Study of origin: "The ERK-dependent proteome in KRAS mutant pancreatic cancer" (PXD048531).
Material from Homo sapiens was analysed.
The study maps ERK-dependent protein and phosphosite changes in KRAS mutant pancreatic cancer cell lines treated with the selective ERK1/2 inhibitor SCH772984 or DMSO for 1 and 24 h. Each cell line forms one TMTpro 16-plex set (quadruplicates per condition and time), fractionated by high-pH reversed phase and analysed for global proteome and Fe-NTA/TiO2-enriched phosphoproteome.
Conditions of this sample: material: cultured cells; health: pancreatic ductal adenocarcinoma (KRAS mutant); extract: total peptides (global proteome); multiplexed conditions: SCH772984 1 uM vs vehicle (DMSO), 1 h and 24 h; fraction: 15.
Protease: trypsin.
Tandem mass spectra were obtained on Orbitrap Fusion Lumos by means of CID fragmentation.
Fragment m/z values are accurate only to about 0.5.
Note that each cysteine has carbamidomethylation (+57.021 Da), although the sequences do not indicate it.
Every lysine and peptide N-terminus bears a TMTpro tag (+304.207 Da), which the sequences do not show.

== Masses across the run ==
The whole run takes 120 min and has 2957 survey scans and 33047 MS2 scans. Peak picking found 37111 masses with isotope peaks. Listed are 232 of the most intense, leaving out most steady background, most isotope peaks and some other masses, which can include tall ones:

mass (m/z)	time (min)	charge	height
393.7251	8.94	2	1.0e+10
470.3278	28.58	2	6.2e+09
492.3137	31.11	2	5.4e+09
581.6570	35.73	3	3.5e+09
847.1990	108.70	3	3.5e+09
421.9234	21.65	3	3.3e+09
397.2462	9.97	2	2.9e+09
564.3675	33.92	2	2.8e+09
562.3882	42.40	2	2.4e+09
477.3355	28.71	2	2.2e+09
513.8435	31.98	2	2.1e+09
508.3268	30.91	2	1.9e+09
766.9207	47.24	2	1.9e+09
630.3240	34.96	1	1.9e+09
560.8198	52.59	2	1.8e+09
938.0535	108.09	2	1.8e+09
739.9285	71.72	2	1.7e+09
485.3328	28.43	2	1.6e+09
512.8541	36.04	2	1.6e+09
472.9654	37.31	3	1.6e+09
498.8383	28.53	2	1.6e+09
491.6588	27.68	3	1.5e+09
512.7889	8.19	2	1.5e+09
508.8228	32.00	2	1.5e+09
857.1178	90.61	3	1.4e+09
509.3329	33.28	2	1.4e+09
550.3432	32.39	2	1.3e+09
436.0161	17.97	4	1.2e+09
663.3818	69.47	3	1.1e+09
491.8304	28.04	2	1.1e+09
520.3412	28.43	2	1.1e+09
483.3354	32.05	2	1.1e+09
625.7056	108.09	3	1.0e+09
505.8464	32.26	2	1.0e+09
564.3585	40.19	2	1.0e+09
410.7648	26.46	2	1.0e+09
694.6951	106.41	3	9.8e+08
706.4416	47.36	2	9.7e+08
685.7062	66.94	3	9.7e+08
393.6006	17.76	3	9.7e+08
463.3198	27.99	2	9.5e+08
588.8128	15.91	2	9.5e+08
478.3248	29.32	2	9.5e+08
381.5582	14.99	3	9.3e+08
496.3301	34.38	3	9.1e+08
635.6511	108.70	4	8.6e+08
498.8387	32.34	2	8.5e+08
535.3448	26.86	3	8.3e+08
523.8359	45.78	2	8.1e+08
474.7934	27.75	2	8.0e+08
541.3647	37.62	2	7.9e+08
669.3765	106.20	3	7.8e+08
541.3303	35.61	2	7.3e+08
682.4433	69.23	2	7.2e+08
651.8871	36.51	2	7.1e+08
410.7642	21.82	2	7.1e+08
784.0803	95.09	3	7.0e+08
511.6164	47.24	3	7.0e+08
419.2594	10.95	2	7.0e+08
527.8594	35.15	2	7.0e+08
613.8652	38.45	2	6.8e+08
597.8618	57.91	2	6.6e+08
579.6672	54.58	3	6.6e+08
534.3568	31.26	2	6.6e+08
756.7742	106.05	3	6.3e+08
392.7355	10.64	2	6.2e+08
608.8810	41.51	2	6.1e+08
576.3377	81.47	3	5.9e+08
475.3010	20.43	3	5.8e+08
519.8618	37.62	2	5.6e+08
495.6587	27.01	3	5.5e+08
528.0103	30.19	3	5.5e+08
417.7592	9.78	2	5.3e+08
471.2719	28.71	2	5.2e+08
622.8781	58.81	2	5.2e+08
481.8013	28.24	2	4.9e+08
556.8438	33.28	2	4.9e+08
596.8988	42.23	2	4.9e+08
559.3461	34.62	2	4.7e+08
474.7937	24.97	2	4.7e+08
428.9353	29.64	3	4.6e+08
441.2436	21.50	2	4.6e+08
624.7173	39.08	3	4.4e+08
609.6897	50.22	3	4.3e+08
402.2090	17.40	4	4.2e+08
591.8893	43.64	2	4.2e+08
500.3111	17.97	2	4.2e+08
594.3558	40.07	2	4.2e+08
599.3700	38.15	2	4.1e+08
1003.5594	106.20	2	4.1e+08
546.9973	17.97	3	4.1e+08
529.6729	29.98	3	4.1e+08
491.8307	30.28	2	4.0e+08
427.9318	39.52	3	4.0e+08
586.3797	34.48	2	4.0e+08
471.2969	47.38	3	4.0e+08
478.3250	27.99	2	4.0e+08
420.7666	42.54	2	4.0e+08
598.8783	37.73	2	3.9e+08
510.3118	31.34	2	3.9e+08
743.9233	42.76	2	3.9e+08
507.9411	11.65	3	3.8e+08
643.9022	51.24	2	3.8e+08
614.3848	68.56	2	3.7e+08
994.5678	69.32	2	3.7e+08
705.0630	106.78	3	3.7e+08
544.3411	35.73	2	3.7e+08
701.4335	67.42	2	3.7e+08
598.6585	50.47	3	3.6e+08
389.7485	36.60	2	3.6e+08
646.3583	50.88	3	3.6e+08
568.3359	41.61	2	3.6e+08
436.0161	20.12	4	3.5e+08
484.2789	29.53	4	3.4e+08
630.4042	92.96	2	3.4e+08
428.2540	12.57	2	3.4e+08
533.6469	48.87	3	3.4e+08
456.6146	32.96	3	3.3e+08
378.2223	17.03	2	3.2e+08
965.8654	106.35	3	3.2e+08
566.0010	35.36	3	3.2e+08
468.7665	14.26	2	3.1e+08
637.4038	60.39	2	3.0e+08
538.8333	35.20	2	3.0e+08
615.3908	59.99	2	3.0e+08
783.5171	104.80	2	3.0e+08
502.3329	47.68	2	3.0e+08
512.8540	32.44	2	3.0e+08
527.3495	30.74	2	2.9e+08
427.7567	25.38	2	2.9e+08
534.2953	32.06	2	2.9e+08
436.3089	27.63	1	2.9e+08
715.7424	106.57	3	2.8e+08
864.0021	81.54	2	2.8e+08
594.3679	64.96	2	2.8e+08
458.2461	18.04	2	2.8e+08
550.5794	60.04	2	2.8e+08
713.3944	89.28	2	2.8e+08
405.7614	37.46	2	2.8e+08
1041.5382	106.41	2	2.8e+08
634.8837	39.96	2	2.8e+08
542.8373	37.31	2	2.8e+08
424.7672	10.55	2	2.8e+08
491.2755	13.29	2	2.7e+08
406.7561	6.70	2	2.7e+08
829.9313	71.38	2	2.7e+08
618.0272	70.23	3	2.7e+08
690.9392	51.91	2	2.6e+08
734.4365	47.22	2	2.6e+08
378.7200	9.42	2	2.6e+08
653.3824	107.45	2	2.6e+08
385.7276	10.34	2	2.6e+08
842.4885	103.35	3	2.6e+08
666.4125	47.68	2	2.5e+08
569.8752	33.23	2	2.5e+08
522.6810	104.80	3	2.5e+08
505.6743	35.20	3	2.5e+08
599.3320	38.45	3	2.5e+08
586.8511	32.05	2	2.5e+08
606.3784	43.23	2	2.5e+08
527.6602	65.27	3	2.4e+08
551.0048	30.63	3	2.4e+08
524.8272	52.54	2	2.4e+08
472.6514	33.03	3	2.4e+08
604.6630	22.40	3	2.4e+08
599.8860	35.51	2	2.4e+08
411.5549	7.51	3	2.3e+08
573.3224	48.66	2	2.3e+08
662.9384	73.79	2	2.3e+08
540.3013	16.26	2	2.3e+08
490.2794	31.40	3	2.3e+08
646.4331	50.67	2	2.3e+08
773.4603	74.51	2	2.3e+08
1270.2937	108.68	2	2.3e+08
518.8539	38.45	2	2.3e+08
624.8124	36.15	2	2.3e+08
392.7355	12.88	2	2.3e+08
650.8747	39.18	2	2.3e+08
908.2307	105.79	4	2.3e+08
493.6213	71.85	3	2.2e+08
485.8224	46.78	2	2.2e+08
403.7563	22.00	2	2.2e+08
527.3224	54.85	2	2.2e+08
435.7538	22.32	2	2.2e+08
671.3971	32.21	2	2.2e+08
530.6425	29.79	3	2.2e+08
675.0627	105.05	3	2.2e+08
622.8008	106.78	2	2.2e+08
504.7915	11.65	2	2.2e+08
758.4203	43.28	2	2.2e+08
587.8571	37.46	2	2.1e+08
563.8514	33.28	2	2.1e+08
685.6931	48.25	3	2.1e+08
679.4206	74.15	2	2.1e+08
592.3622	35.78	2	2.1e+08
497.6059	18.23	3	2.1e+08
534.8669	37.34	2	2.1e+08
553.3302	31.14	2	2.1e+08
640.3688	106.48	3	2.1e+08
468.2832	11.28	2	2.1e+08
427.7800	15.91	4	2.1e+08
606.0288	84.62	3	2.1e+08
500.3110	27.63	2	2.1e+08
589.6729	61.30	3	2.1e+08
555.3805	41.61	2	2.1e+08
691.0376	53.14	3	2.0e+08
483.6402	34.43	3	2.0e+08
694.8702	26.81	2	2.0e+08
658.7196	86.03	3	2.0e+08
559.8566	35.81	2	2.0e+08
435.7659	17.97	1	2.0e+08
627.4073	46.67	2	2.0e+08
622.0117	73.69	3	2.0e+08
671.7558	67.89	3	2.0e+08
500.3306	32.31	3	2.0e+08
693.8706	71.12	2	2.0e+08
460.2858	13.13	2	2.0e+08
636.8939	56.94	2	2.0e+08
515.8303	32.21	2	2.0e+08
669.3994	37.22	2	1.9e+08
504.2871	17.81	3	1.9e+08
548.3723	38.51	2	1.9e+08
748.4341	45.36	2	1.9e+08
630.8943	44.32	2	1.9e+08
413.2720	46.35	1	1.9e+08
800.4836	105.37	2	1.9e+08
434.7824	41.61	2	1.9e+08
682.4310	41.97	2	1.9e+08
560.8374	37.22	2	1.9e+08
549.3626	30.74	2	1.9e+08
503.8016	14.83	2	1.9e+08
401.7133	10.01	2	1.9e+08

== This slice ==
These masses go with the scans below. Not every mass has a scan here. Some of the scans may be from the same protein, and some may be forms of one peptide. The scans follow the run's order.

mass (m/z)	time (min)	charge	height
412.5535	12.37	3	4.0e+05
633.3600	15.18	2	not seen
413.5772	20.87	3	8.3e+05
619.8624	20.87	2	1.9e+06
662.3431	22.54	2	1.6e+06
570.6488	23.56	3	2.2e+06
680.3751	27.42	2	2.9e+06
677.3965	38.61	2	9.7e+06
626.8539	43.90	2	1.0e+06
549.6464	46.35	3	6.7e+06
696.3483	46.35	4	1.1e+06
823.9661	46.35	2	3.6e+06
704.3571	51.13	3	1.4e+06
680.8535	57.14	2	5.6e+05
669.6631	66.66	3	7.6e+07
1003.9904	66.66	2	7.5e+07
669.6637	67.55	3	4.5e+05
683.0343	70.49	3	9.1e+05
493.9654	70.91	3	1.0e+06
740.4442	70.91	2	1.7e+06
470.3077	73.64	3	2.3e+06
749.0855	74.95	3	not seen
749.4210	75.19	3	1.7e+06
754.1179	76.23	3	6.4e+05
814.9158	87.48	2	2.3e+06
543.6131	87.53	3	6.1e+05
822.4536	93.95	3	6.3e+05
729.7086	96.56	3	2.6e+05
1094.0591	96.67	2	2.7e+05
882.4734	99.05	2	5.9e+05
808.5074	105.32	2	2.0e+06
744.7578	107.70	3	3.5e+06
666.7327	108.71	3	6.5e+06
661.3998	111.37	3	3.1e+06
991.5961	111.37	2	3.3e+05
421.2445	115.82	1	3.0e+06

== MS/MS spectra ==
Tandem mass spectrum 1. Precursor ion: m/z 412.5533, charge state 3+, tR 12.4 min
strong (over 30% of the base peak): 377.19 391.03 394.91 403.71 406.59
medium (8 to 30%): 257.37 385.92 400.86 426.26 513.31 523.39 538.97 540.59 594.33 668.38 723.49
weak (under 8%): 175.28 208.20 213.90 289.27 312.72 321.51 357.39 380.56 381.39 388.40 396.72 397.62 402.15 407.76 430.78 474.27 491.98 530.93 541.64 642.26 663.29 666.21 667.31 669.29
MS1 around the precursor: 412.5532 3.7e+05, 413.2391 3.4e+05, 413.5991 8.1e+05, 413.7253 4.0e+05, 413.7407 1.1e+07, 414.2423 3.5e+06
Fragment ions: 175.28 -> y1 +R | 289.27 -> y2 +N | 426.26 -> y3 +H | 513.31 -> y4 +S | 257.37 -> y4++ | 642.26 -> y5 +E | 357.39 -> y6++ +A | 430.78 -> y7++ +F | 523.39 -> b2 +AF | 594.33 -> b3 +A | 723.49 -> b4 +E | 474.27 -> b6++ +SH | 406.59 -> precursor-H2O+++
Likeliest peptide: AFAESHNR
Conf.: almost certain, 99%
Source protein: Kelch-like protein 8 (KLHL8, Q9P2G9)

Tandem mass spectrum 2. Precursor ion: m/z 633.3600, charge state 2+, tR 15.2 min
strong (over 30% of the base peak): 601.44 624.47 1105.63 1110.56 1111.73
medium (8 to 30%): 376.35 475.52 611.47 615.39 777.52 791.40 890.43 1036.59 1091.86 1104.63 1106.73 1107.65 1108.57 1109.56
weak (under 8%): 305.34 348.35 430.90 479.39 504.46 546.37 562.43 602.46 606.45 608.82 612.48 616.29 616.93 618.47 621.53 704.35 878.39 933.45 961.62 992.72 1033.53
Fragment ions: 704.35 -> y6 | 791.40 -> y7 +S | 890.43 -> y8 +V | 376.35 -> b1 +A | 475.52 -> b2 +V | 562.43 -> b3 +S | 777.52 -> b5 +SQ | 878.39 -> b6 +T | 992.72 -> b7 +N | 1091.86 -> b8 +V | 348.35 -> a1 | 621.53 -> a4 | 624.47 -> precursor-H2O++
Likeliest peptide: AVSSQTNVR
Conf.: almost certain, 99%
Source protein: Synemin (SYNM, O15061)

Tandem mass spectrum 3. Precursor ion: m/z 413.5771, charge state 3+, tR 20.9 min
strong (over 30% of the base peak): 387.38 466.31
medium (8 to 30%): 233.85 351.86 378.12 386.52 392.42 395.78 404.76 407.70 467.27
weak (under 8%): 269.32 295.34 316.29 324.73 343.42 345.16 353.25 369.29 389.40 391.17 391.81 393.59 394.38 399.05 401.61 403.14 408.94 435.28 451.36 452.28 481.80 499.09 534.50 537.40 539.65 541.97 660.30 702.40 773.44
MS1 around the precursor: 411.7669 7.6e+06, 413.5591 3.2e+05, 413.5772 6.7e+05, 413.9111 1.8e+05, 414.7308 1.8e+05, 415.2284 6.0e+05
Fragment ions: 369.29 -> y3 +PPR | 466.31 -> y4 +P | 233.85 -> y4++ | 537.40 -> y5 +A | 269.32 -> y5++ | 353.25 -> y7++ +PA | 534.50 -> b3 +ATG | 702.40 -> b5 +PA | 351.86 -> b5++ | 773.44 -> b6 +A | 387.38 -> b6++ | 378.12 -> b6-H2O++ | 407.70 -> precursor-H2O+++ | 467.27 -> y4 M+1
Likeliest peptide: ATGPAAPPPR
Conf.: highly likely, 90%
Source protein: Synemin (SYNM, O15061)

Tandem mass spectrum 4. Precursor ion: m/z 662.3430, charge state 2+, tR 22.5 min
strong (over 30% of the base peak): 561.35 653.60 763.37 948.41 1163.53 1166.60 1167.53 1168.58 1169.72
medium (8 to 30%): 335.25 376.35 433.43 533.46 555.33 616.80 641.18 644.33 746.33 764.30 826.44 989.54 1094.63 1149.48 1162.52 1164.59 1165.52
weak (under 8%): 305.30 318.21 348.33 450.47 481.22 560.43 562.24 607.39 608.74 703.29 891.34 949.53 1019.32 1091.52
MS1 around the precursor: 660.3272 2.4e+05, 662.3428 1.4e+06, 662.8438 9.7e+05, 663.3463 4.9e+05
Fragment ions: 335.25 -> y2 +CR | 763.37 -> y6 | 891.34 -> y7 +Q | 948.41 -> y8 +G | 376.35 -> b1 +A | 433.43 -> b2 +G | 561.35 -> b3 +Q | 826.44 -> b6 +PPA | 989.54 -> b7 +Y | 1149.48 -> b8 +C | 318.21 -> y2-NH3 | 481.22 -> y3-NH3 | 746.33 -> y6-NH3 | 348.33 -> a1 | 533.46 -> a3 | 653.60 -> precursor-H2O++ | 562.24 -> b3 M+1 | 764.30 -> y6 M+1 | 949.53 -> y8 M+1
Likeliest peptide: AGQPPAYCR
Conf.: almost certain, 99%
Source protein: 3'-5' exoribonuclease HELZ2 (HELZ2, Q9BYK8)

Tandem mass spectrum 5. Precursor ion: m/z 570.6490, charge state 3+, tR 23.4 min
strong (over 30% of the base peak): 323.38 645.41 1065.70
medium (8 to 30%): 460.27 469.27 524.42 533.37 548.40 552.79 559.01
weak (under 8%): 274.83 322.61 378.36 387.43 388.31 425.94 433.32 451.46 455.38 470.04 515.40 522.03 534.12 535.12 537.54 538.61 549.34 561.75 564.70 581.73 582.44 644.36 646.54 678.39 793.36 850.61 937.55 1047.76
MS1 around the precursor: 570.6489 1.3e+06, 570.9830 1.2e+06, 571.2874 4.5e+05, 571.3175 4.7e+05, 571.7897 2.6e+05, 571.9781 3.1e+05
Fragment ions: 451.46 -> y1 +K | 548.40 -> y2 +P | 274.83 -> y2++ | 645.41 -> y3 +P | 323.38 -> y3++ | 387.43 -> y4++ +Q | 552.79 -> y8++ | 678.39 -> b4 | 793.36 -> b5 +D | 425.94 -> b6++ +G | 937.55 -> b7 +S | 469.27 -> b7++ | 1065.70 -> b8 +Q | 533.37 -> b8++ | 581.73 -> b9++ +P | 460.27 -> b7-H2O++ | 524.42 -> b8-H2O++ | 564.70 -> precursor-H2O+++ | 549.34 -> y2 M+1 | 646.54 -> y3 M+1
Likeliest peptide: QSSADGSQPPK
Conf.: almost certain, 99%
Source protein: Retinoblastoma-binding protein 5 (RBBP5, Q15291)

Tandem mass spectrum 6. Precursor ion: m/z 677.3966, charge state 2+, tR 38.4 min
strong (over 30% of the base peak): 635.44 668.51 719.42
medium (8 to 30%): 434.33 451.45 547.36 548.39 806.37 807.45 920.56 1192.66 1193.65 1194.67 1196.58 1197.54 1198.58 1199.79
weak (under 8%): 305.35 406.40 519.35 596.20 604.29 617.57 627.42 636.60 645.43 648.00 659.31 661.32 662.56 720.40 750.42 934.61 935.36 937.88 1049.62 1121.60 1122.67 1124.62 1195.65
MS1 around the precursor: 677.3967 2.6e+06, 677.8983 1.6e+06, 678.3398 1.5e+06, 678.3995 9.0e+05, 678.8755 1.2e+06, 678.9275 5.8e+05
Fragment ions: 451.45 -> y1 +K | 548.39 -> y2 +P | 635.44 -> y3 +S | 750.42 -> y4 +D | 807.45 -> y5 +G | 920.56 -> y6 +L | 547.36 -> b2 +EL | 604.29 -> b3 +G | 719.42 -> b4 +D | 806.37 -> b5 +S | 406.40 -> a1 | 519.35 -> a2 | 434.33 -> b1 or y1-NH3 | 668.51 -> precursor-H2O++ | 636.60 -> y3 M+1 | 720.40 -> b4 M+1
Likeliest peptide: ELGDSPK
Conf.: almost certain, 99%
Source protein: Interferon-induced 35 kDa protein (IFI35, P80217)

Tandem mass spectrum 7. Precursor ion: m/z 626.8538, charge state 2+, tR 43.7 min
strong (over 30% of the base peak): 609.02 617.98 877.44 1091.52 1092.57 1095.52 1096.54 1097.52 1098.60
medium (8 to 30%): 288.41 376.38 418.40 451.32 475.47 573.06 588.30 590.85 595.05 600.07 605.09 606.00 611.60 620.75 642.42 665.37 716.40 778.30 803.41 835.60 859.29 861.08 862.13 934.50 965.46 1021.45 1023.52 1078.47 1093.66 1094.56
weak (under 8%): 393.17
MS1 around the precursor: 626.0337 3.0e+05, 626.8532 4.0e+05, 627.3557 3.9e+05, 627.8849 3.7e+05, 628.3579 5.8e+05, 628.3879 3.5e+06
Fragment ions: 665.37 -> y6 | 778.30 -> y7 +L | 877.44 -> y8 +V | 376.38 -> b1 +A | 475.47 -> b2 +V | 588.30 -> b3 +L | 716.40 -> b4 +Q | 803.41 -> b5 +S | 934.50 -> b6 +M | 1021.45 -> b7 +S | 1078.47 -> b8 +G | 393.17 -> b5-H2O++ | 617.98 -> precursor-H2O++
Likeliest peptide: AVLQSMSGR
Conf.: almost certain, 99%
Source protein: Chromodomain-helicase-DNA-binding protein 9 (CHD9, Q3L8U1) (or a close relative)

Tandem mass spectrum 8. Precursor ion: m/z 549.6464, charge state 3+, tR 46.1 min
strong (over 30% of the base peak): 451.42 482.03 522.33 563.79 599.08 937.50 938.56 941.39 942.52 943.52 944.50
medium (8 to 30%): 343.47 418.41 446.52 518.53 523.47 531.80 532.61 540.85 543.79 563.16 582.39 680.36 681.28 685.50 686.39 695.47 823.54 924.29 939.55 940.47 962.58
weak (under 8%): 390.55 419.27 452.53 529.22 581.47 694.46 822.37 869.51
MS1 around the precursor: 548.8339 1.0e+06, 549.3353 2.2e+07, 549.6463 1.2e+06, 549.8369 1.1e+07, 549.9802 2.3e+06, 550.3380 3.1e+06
Fragment ions: 451.42 -> y1 +K | 522.33 -> y2 +A | 685.50 -> y3 +Y | 343.47 -> y3++ | 446.52 -> b5++ | 962.58 -> b6 +A | 482.03 -> b6++ | 563.79 -> b7++ +Y | 599.08 -> b8++ +A | 543.79 -> precursor-H2O+++ | 452.53 -> y1 M+1 | 686.39 -> y3 M+1
Likeliest peptide: TEVEQAYAK
Conf.: highly likely, 90%
Source protein: Cdc42-interacting protein 4 (TRIP10, Q15642)

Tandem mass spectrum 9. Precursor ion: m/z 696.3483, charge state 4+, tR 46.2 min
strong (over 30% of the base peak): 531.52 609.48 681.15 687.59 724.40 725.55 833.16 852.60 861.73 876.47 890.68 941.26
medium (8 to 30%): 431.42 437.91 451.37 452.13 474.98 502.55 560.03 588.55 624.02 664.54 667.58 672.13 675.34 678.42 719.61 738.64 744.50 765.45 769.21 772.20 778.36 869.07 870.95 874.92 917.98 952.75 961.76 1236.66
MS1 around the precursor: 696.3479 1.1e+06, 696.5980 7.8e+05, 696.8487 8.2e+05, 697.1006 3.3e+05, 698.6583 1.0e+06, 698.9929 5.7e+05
Fragment ions: 451.37 -> y1 +K | 609.48 -> y3 +GT | 724.40 -> y4 +D | 431.42 -> y5++ +H | 474.98 -> y6++ +S | 531.52 -> y7++ +I | 725.55 -> y10++ +CID | 769.21 -> y11++ +S | 833.16 -> y13++ +GA | 890.68 -> y14++ +D | 941.26 -> y15++ +T | 765.45 -> b4 | 452.13 -> b5++ +H | 502.55 -> b6++ +T | 560.03 -> b7++ +D | 588.55 -> b8++ +G | 624.02 -> b9++ +A | 667.58 -> b10++ +S | 917.98 -> b14++ | 961.76 -> b15++ +S | 744.50 -> b18+++ +HDG | 852.60 -> b13-H2O++ | 952.75 -> b15-H2O++ | 738.64 -> b11-H2O++ or b18-H2O+++ | 778.36 -> b19+++ or y19-H2O+++ | 861.73 -> b13++ or y5
Likeliest peptide: QFQGHTDGASCIDISHDGTK
Conf.: almost certain, 99%
Source protein: Transducin-like enhancer protein 3 (TLE3, Q04726)

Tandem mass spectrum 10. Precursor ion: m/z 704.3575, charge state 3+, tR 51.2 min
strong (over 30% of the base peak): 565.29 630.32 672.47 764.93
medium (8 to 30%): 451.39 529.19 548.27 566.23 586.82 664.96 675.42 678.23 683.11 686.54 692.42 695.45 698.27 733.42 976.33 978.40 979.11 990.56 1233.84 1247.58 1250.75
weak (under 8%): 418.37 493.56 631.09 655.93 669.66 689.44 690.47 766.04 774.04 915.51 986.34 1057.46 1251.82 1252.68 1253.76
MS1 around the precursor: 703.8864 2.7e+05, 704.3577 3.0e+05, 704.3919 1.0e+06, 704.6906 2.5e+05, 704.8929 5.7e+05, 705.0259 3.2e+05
Fragment ions: 451.39 -> y1 +K | 565.29 -> y2 +N | 678.23 -> y3 +L | 915.51 -> b5 | 986.34 -> b6 +A | 1057.46 -> b7 +A | 529.19 -> b7++ | 586.82 -> b8++ +D | 630.32 -> b9++ +S | 664.96 -> b10-H2O++ | 548.27 -> b2-H2O or y2-NH3 | 698.27 -> precursor-H2O+++
Likeliest peptide: TCDYAAADSSSLNK
Conf.: almost certain, 99%
Source protein: Zinc finger protein 64 (ZFP64, Q9NTW7)

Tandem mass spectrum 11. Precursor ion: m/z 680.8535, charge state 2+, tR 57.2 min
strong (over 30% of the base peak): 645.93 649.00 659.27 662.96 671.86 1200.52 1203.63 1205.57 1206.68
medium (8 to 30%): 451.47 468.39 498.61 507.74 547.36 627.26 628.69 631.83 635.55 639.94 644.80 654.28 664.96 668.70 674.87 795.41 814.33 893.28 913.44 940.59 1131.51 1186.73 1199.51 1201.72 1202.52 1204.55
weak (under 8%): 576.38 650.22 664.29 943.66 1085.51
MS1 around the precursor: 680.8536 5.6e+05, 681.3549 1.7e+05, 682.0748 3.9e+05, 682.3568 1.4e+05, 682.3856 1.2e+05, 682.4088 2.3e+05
Fragment ions: 547.36 -> y5 | 893.28 -> y7 +WC | 468.39 -> b1 +Y | 654.28 -> b2 +W | 814.33 -> b3 +C | 913.44 -> b4 +V | 1085.51 -> b6 +TA | 1186.73 -> b7 +T | 671.86 -> precursor-H2O++
Likeliest peptide: YWCVTATR
Conf.: highly likely, 90%
Source protein: E3 SUMO-protein ligase ZBED1 (ZBED1, O96006)

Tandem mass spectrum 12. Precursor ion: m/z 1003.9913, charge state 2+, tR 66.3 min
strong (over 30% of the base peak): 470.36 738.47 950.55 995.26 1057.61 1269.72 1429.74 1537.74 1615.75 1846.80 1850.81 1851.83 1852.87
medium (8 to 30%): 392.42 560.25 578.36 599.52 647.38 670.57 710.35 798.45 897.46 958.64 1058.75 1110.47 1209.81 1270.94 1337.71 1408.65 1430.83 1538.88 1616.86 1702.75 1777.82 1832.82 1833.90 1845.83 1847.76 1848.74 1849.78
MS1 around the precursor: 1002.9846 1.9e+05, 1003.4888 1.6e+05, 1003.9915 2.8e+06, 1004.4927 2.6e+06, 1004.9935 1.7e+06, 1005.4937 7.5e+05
Fragment ions: 470.36 -> y4 | 599.52 -> y5 +E | 670.57 -> y6 +A | 798.45 -> y7 +Q | 897.46 -> y8 +V | 1057.61 -> y9 +C | 1269.72 -> y11 +PD | 1429.74 -> y12 +C | 1615.75 -> y13 +W | 392.42 -> b1 +S | 578.36 -> b2 +W | 738.47 -> b3 +C | 950.55 -> b5 +PD | 1110.47 -> b6 +C | 1209.81 -> b7 +V | 1337.71 -> b8 +Q | 1408.65 -> b9 +A | 1537.74 -> b10 +E | 1832.82 -> b13 +PVV | 560.25 -> b2-H2O | 710.35 -> a3 | 995.26 -> precursor-H2O++ | 1058.75 -> y9 M+1 | 1430.83 -> y12 M+1 | 1538.88 -> b10 M+1 | 1616.86 -> y13 M+1 | 1833.90 -> b13 M+1
Likeliest peptide: SWCPDCVQAEPVVR
Conf.: almost certain, 99%
Source protein: Thioredoxin domain-containing protein 17 (TXNDC17, Q9BRA2)

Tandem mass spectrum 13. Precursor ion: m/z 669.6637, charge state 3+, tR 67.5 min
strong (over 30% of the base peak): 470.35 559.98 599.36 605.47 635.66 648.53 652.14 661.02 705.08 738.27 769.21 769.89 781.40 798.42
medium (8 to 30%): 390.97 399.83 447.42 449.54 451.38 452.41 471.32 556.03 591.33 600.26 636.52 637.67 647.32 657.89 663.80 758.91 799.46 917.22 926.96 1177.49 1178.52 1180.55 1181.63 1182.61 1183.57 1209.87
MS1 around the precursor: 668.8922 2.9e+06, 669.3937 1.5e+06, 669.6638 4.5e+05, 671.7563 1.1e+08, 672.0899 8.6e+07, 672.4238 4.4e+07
The same neutral mass as scan 12, at another charge. The peaks in common include scan 12's b3, y4, y5 and y7.
Fragment ions: 470.35 -> y4 | 599.36 -> y5 +E | 798.42 -> y7 +QA | 399.83 -> y7++ | 449.54 -> y8++ +V | 635.66 -> y11++ +PDC | 738.27 -> b3 +SWC | 605.47 -> b7++ | 705.08 -> b9++ +QA | 769.21 -> b10++ +E | 917.22 -> b13++ +PVV | 390.97 -> y7-H2O++ | 663.80 -> precursor-H2O+++ | 471.32 -> y4 M+1 | 600.26 -> y5 M+1 | 799.46 -> y7 M+1
Likeliest peptide: SWCPDCVQAEPVVR
Conf.: highly likely, 90%
Source protein: Thioredoxin domain-containing protein 17 (TXNDC17, Q9BRA2)

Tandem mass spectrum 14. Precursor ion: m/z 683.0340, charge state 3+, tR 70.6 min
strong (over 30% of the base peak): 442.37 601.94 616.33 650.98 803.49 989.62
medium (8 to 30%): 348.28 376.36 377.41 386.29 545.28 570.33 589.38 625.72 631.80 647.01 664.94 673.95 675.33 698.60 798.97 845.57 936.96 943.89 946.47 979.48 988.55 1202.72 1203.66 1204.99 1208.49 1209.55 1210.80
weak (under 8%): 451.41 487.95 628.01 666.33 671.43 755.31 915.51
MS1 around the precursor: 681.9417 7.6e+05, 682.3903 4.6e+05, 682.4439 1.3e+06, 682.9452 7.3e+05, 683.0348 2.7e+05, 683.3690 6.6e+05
Fragment ions: 442.37 -> y4 | 570.33 -> y5 +Q | 698.60 -> y6 +Q | 589.38 -> b3 +NAV | 487.95 -> b6++ +QQE | 545.28 -> b7++ +D | 675.33 -> b9++ +LF | 803.49 -> b11++ +QQ | 936.96 -> b14++ +PGL | 601.94 -> y10++ or b8++ | 845.57 -> y7 or b5 | 1202.72 -> y10 or b8
Likeliest peptide: NAVQQEDLFQQPGLR
Conf.: almost certain, 99%
Source protein: Type II inositol 1,4,5-trisphosphate 5-phosphatase (INPP5B, P32019)

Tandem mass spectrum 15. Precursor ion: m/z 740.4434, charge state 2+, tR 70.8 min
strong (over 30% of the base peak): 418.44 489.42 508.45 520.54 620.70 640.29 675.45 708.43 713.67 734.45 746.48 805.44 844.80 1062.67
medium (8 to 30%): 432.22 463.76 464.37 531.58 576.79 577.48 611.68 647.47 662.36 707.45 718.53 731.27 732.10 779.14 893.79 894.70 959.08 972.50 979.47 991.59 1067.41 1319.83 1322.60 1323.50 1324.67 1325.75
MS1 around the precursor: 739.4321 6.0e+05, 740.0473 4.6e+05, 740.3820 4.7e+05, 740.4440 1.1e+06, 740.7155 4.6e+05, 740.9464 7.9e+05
Fragment ions: 508.45 -> y2 +GK | 734.45 -> y4 +PE | 805.44 -> y5 +A | 991.59 -> y6 +W | 1062.67 -> y7 +A | 418.44 -> b1 +I | 489.42 -> b2 +A | 675.45 -> b3 +W | 746.48 -> b4 +A | 972.50 -> b6 +PE | 647.47 -> a3 | 718.53 -> a4 | 731.27 -> precursor-H2O++
Likeliest peptide: IAWAPEGK
Conf.: almost certain, 98%
Source protein: General transcription factor IIH subunit 1 (GTF2H1, P32780)

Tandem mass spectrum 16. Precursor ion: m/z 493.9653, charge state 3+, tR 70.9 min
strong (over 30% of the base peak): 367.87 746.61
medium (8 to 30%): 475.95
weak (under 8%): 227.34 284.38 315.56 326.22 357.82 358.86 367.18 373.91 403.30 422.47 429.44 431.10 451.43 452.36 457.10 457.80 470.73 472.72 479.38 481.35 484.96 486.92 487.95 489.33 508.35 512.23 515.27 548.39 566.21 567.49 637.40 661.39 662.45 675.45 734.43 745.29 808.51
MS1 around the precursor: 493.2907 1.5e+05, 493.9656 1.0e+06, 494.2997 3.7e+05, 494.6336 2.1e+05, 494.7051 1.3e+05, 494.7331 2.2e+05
Same neutral mass as scan 15, in a different charge state and at about the same time. Recurring here: that scan's b3, b4, y2 and y4.
Fragment ions: 451.43 -> y1 +K | 508.35 -> y2 +G | 734.43 -> y4 +PE | 367.87 -> y4++ | 403.30 -> y5++ +A | 675.45 -> b3 +IAW | 746.61 -> b4 +A | 373.91 -> b4++ | 422.47 -> b5++ +P | 486.92 -> b6++ +E | 515.27 -> b7++ +G | 452.36 -> y1 M+1
Likeliest peptide: IAWAPEGK
Conf.: almost certain, 99%
Source protein: General transcription factor IIH subunit 1 (GTF2H1, P32780)

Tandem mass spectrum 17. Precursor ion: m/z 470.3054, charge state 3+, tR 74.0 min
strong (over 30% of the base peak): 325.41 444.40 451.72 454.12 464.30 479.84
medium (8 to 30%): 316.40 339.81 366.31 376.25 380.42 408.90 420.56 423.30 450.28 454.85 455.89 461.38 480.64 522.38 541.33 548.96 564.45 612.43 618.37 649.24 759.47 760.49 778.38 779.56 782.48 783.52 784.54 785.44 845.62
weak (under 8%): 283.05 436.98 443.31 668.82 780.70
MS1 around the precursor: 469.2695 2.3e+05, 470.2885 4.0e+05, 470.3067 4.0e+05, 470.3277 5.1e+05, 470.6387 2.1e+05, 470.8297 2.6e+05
Fragment ions: 522.38 -> y2 +AK | 376.25 -> b1 +A | 759.47 -> b4 +ARR | 380.42 -> b4++ | 444.40 -> b5++ +Q | 479.84 -> b6++ +A | 464.30 -> precursor-H2O+++ | 760.49 -> b4 M+1
Likeliest peptide: AARRQAK
Conf.: about even, 50%
Alternative assignments: DLLIGAAK, less likely, 10%
More than one peptide fits the precursor and some of the fragments.

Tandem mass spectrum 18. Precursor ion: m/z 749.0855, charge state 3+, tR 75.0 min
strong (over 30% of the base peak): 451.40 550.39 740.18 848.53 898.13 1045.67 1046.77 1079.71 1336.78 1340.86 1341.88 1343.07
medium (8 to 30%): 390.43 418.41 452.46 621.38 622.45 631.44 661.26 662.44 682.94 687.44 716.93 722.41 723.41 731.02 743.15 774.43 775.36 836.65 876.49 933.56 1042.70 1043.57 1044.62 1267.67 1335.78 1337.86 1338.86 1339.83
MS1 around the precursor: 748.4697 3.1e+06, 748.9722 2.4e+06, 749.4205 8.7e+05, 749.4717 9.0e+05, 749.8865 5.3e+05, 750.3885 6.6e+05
Fragment ions: 451.40 -> y1 +K | 550.39 -> y2 +V | 687.44 -> y3 +H | 631.44 -> b4 | 848.53 -> b13++ | 898.13 -> b14++ +V | 933.56 -> y14-H2O++ | 452.46 -> y1 M+1
Likeliest peptide: GVGLLNTGSYYEHVK
Conf.: highly likely, 90%
Source protein: Cyclic GMP-AMP synthase (CGAS, Q8N884)

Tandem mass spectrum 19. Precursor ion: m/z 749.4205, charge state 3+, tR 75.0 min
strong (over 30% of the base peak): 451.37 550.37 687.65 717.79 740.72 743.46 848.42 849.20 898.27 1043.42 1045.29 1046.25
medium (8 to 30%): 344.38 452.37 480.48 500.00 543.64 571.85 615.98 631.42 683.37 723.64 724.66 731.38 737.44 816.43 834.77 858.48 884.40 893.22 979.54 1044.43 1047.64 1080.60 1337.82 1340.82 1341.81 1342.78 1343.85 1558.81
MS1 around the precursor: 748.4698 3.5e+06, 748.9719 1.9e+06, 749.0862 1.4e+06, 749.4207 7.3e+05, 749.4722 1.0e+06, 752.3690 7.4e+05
Fragment ions: 451.37 -> y1 +K | 550.37 -> y2 +V | 687.65 -> y3 +H | 344.38 -> y3++ | 816.43 -> y4 +E | 979.54 -> y5 +Y | 571.85 -> y6++ +Y | 893.22 -> y13++ | 631.42 -> b4 | 858.48 -> b6 +LN | 480.48 -> b7++ +T | 1558.81 -> b12 | 848.42 -> b13++ +H | 898.27 -> b14++ +V | 500.00 -> b8-H2O++ | 743.46 -> precursor-H2O+++ | 452.37 -> y1 M+1
Likeliest peptide: GVGLLNTGSYYEHVK picked at isotope +1
Conf.: almost certain, 99%
Source protein: Cyclic GMP-AMP synthase (CGAS, Q8N884)

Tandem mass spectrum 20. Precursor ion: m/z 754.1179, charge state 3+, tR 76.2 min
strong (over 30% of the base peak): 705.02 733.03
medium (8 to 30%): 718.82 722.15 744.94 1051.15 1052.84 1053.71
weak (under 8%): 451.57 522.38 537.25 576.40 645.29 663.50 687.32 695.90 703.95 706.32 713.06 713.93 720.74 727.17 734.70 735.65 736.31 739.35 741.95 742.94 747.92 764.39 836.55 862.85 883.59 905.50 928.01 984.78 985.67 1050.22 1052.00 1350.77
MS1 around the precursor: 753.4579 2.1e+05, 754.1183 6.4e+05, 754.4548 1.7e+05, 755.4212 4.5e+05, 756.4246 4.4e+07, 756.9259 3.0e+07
Fragment ions: 451.57 -> y1 +K | 984.78 -> y3 +TK | 663.50 -> y6++ +LEV | 713.06 -> y7++ +V | 928.01 -> y11++ | 836.55 -> b5 | 905.50 -> b11++
Likeliest peptide: TMPSDVLEVTKK
Conf.: highly likely, 90%
Source protein: Eukaryotic initiation factor 4A-I (EIF4A1, P60842)

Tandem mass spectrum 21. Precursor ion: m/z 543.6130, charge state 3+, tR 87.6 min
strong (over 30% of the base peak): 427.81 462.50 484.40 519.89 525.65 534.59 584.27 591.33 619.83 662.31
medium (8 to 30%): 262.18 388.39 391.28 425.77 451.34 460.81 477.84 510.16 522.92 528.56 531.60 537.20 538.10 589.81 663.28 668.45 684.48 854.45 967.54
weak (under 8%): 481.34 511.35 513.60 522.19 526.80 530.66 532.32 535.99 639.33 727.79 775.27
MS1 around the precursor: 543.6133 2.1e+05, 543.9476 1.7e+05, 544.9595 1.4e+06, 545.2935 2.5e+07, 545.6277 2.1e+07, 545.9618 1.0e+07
Fragment ions: 262.18 -> y2 +SR | 391.28 -> y3 +E | 591.33 -> y5 +EA | 662.31 -> y6 +A | 388.39 -> y7++ +L | 481.34 -> y8++ +W | 668.45 -> b3 +YEA | 854.45 -> b4 +W | 427.81 -> b4++ | 967.54 -> b5 +L | 484.40 -> b5++ | 519.89 -> b6++ +A | 584.27 -> b7++ +E | 619.83 -> b8++ +A | 684.48 -> b9++ +E | 727.79 -> b10++ +S | 663.28 -> y6 M+1
Likeliest peptide: YEAWLAEAESR
Conf.: almost certain, 99%
Source protein: Cdc42-interacting protein 4 (TRIP10, Q15642)

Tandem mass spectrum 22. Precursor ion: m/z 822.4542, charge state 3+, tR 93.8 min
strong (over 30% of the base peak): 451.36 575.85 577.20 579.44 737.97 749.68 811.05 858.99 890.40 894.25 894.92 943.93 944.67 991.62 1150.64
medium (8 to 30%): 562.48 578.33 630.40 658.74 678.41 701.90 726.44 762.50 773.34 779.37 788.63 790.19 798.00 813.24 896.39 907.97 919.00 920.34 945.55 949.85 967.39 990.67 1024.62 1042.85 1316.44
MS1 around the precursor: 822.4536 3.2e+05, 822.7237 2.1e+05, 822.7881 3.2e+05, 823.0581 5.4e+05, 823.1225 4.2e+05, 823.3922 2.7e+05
Fragment ions: 451.36 -> y1 +K | 579.44 -> y2 +Q | 678.41 -> y3 +V | 749.68 -> y4 +A | 737.97 -> y11++ | 773.34 -> y12++ +A | 920.34 -> b6 | 991.62 -> b7 +A | 701.90 -> b11++ | 858.99 -> b14++ +SQV | 894.25 -> b15++ +A | 943.93 -> b16++ +V | 562.48 -> y2-NH3
Likeliest peptide: VLDCGAAPGAWSQVAVQK
Conf.: highly likely, 85%
Source protein: rRNA methyltransferase 2, mitochondrial (MRM2, Q9UI43)

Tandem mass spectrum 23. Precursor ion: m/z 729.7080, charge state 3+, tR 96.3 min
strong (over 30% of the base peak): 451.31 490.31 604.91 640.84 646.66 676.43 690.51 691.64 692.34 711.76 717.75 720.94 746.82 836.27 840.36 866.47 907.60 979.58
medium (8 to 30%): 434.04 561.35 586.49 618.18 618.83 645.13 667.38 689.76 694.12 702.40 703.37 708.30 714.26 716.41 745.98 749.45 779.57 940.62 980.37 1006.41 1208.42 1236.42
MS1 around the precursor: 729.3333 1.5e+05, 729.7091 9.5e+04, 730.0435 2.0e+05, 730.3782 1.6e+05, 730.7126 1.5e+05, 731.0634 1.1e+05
Fragment ions: 490.31 -> y4 | 561.35 -> y5 +A | 749.45 -> y7 +TS | 836.27 -> y8 +S | 907.60 -> y9 +A | 1208.42 -> y12 +N(+0.98)GE | 604.91 -> y12++ | 646.66 -> b3 +DLL | 866.47 -> b5 +GY | 434.04 -> b5++ | 979.58 -> b6 +L | 640.84 -> b9++ +N(+0.98)GE | 676.43 -> b10++ +A | 667.38 -> b10-H2O++ | 940.62 -> b16-H2O++
Likeliest peptide: DLLGYLN(+0.98)GEASTSASIDR
Conf.: highly likely, 90%
Source protein: Parafibromin (CDC73, Q6P1J9)

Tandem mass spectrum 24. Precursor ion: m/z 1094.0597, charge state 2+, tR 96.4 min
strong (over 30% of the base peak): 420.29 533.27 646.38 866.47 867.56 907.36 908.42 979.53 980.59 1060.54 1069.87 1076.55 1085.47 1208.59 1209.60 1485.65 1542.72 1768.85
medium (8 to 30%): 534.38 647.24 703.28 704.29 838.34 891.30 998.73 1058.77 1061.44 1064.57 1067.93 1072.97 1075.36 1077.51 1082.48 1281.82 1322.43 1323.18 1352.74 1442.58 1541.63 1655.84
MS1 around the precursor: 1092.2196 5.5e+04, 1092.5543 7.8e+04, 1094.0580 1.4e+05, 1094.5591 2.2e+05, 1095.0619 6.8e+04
Fragment ions: 907.36 -> y9 | 1208.59 -> y12 +N(+0.98)GE | 1541.63 -> y15 +GYL | 420.29 -> b1 +D | 533.27 -> b2 +L | 646.38 -> b3 +L | 703.28 -> b4 +G | 866.47 -> b5 +Y | 979.53 -> b6 +L | 1075.36 -> y11-H2O | 1076.55 -> b7-H2O | 838.34 -> a5 | 1085.47 -> precursor-H2O++ | 534.38 -> b2 M+1 | 647.24 -> b3 M+1 | 867.56 -> b5 M+1 | 908.42 -> y9 M+1 | 1209.60 -> y12 M+1
Likeliest peptide: DLLGYLN(+0.98)GEASTSASIDR
Conf.: less likely, 25%
Source protein: Parafibromin (CDC73, Q6P1J9), if the peptide is right

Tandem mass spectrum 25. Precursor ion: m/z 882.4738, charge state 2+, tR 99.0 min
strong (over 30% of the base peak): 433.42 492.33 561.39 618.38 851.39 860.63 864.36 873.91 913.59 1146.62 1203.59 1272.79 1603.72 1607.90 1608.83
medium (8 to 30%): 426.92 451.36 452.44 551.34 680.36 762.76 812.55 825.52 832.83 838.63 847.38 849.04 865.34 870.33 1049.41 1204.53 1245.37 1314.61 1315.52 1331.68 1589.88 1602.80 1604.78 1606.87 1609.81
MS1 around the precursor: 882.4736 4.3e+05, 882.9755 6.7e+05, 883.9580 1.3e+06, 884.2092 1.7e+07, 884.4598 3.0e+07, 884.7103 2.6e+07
Fragment ions: 492.33 -> y4 | 851.39 -> y7 +PFD | 1049.41 -> y9 +PT | 1146.62 -> y10 +P | 1203.59 -> y11 +G | 1331.68 -> y12 +Q | 433.42 -> b1 +Q | 561.39 -> b2 +Q | 618.38 -> b3 +G | 812.55 -> b5 +PP | 913.59 -> b6 +T | 1272.79 -> b9 +PFD | 1589.88 -> b12 +FLG | 1314.61 -> y12-NH3 | 873.91 -> precursor-H2O++ | 1204.53 -> y11 M+1 | 1315.52 -> y12-NH3 M+1
Likeliest peptide: QQGPPTPFDFLGR
Conf.: almost certain, 99%
Source protein: RelA-associated inhibitor (PPP1R13L, Q8WUF5)

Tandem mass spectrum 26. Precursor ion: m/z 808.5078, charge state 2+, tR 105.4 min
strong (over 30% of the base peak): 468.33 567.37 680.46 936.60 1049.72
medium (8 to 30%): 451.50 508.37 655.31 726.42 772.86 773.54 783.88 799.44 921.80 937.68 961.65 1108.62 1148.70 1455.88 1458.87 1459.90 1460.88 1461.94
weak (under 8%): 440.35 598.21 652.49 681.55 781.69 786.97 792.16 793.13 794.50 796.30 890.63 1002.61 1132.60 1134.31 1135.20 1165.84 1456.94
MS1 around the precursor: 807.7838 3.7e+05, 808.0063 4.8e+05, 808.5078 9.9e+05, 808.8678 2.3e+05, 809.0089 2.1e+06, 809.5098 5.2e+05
Fragment ions: 451.50 -> y1 +K | 508.37 -> y2 +G | 655.31 -> y3 +F | 726.42 -> y4 +A | 936.60 -> y6 +PL | 1049.72 -> y7 +L | 1148.70 -> y8 +V | 468.33 -> b1 +Y | 567.37 -> b2 +V | 680.46 -> b3 +L | 890.63 -> b5 +PL | 961.65 -> b6 +A | 1108.62 -> b7 +F | 1165.84 -> b8 +G | 440.35 -> a1 | 652.49 -> a3 | 799.44 -> precursor-H2O++ | 681.55 -> b3 M+1 | 937.68 -> y6 M+1
Likeliest peptide: YVLPLAFGK
Conf.: almost certain, 99%
Source protein: Solute carrier family 35 member E1 (SLC35E1, Q96K37)

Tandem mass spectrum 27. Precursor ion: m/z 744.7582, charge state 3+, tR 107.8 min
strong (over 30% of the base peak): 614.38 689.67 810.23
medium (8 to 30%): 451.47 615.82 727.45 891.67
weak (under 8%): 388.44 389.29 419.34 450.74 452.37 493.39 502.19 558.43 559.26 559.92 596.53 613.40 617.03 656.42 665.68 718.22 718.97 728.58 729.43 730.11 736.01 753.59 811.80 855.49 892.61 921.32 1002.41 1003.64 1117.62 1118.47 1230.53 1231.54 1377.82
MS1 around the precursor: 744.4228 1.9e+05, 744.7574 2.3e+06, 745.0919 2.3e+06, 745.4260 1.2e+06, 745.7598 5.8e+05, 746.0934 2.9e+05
Fragment ions: 451.47 -> y1 +K | 614.38 -> y2 +Y | 727.45 -> y3 +L | 855.49 -> y4 +Q | 558.43 -> y6++ +LF | 921.32 -> b5 | 1117.62 -> b7 +PV | 559.26 -> b7++ | 1230.53 -> b8 +L | 615.82 -> b8++ | 1377.82 -> b9 +F | 689.67 -> b9++ | 753.59 -> b10++ +Q | 810.23 -> b11++ +L | 891.67 -> b12++ +Y | 452.37 -> y1 M+1 | 728.58 -> y3 M+1 | 1118.47 -> b7 M+1
Likeliest peptide: MLQEDPVLFQLYK
Conf.: almost certain, 99%
Source protein: General transcription factor IIH subunit 1 (GTF2H1, P32780)

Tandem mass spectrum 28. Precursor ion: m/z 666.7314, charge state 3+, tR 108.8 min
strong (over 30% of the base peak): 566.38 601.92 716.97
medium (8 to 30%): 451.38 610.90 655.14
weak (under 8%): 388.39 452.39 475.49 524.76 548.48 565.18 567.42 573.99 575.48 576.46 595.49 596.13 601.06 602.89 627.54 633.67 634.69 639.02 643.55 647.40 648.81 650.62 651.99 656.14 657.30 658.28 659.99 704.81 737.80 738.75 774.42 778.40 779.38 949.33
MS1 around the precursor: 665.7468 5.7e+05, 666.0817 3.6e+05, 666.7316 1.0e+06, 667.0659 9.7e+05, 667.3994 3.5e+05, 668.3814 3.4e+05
Fragment ions: 451.38 -> y1 +K | 566.38 -> y2 +D | 778.40 -> y4 +LV | 575.48 -> b8++ | 610.90 -> b9++ +A | 716.97 -> b11++ +LV | 647.40 -> y3-H2O | 601.92 -> b9-H2O++ | 567.42 -> y2 M+1 | 779.38 -> y4 M+1
Likeliest peptide: M(+15.99)SPLSIVTALVDK
Conf.: almost certain, 99%
Source protein: Acyl-coenzyme A thioesterase 9, mitochondrial (ACOT9, Q9Y305)

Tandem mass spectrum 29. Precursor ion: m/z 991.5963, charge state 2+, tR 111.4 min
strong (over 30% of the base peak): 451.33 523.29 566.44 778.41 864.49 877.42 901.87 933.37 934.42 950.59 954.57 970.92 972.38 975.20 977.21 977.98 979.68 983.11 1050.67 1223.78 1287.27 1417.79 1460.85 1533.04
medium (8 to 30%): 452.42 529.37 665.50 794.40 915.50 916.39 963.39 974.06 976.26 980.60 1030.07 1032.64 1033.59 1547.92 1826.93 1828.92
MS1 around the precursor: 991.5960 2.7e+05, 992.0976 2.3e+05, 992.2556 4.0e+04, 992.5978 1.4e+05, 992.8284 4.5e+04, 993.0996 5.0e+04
Relative to scan 28, this peptide measures about 15.99 Da lighter. Shared peaks include scan 28's y1, y2 and y4.
Fragment ions: 451.33 -> y1 +K | 566.44 -> y2 +D | 665.50 -> y3 +V | 778.41 -> y4 +L | 950.59 -> y6 +TA | 523.29 -> b2 +MS | 1032.64 -> b7 | 915.50 -> b6-H2O | 452.42 -> y1 M+1
Likeliest peptide: MSPLSIVTALVDK
Conf.: almost certain, 99%
Source protein: Acyl-coenzyme A thioesterase 9, mitochondrial (ACOT9, Q9Y305)

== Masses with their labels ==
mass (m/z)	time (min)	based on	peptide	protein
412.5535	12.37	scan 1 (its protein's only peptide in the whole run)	AFAESHNR	KLHL8 (rests on one peptide)
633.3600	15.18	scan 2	AVSSQTNVR	SYNM
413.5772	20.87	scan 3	ATGPAAPPPR	SYNM
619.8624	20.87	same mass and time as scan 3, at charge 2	ATGPAAPPPR	SYNM
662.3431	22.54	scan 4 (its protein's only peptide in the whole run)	AGQPPAYCR	HELZ2 (rests on one peptide)
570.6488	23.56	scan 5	QSSADGSQPPK	RBBP5
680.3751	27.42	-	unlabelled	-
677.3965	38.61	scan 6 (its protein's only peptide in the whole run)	ELGDSPK	IFI35 (rests on one peptide)
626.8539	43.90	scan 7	AVLQSMSGR	CHD9 (or a close relative)
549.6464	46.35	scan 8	TEVEQAYAK	TRIP10
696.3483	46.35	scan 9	QFQGHTDGASCIDISHDGTK	TLE3
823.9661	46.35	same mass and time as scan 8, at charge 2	TEVEQAYAK	TRIP10
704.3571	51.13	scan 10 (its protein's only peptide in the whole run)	TCDYAAADSSSLNK	ZFP64 (rests on one peptide)
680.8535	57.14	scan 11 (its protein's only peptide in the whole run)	YWCVTATR	ZBED1 (rests on one peptide)
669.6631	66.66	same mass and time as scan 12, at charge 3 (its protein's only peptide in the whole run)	SWCPDCVQAEPVVR	TXNDC17 (rests on one peptide)
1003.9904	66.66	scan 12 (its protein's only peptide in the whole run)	SWCPDCVQAEPVVR	TXNDC17 (rests on one peptide)
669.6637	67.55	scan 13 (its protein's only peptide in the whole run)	SWCPDCVQAEPVVR	TXNDC17 (rests on one peptide)
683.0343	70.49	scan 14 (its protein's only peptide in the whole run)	NAVQQEDLFQQPGLR	INPP5B (rests on one peptide)
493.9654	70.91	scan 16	IAWAPEGK	GTF2H1
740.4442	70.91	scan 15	IAWAPEGK	GTF2H1
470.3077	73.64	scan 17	AARRQAK (uncertain)	-
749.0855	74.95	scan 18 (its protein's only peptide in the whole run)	GVGLLNTGSYYEHVK	CGAS (rests on one peptide)
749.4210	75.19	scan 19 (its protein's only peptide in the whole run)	GVGLLNTGSYYEHVK picked at isotope +1	CGAS (rests on one peptide)
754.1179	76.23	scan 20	TMPSDVLEVTKK	EIF4A1
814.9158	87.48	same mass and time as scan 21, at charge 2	YEAWLAEAESR	TRIP10
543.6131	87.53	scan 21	YEAWLAEAESR	TRIP10
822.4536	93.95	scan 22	VLDCGAAPGAWSQVAVQK	MRM2
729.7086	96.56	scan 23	DLLGYLN(+0.98)GEASTSASIDR	CDC73
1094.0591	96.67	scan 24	DLLGYLN(+0.98)GEASTSASIDR (only a guess)	CDC73, if the peptide is right
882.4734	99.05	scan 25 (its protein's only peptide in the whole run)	QQGPPTPFDFLGR	PPP1R13L (rests on one peptide)
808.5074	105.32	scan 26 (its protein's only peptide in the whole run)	YVLPLAFGK	SLC35E1 (rests on one peptide)
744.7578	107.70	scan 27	MLQEDPVLFQLYK	GTF2H1
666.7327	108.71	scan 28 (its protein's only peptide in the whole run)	M(+15.99)SPLSIVTALVDK	ACOT9 (rests on one peptide)
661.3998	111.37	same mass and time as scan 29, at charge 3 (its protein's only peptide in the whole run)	MSPLSIVTALVDK	ACOT9 (rests on one peptide)
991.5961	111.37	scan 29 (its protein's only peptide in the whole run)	MSPLSIVTALVDK	ACOT9 (rests on one peptide)
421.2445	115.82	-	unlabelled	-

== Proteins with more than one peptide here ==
- Scans 2 and 3: 2 peptides of Synemin (SYNM, O15061). These scans cover residues 170-179 and 418-426 of its 1565 residues.
- Scans 8 and 21: 2 peptides of Cdc42-interacting protein 4 (TRIP10, Q15642). These scans cover residues 36-44 and 464-474 of its 601 residues.
- Scans 15, 16 and 27: 2 peptides of General transcription factor IIH subunit 1 (GTF2H1, P32780). These scans cover residues 31-38 and 117-129 of its 548 residues.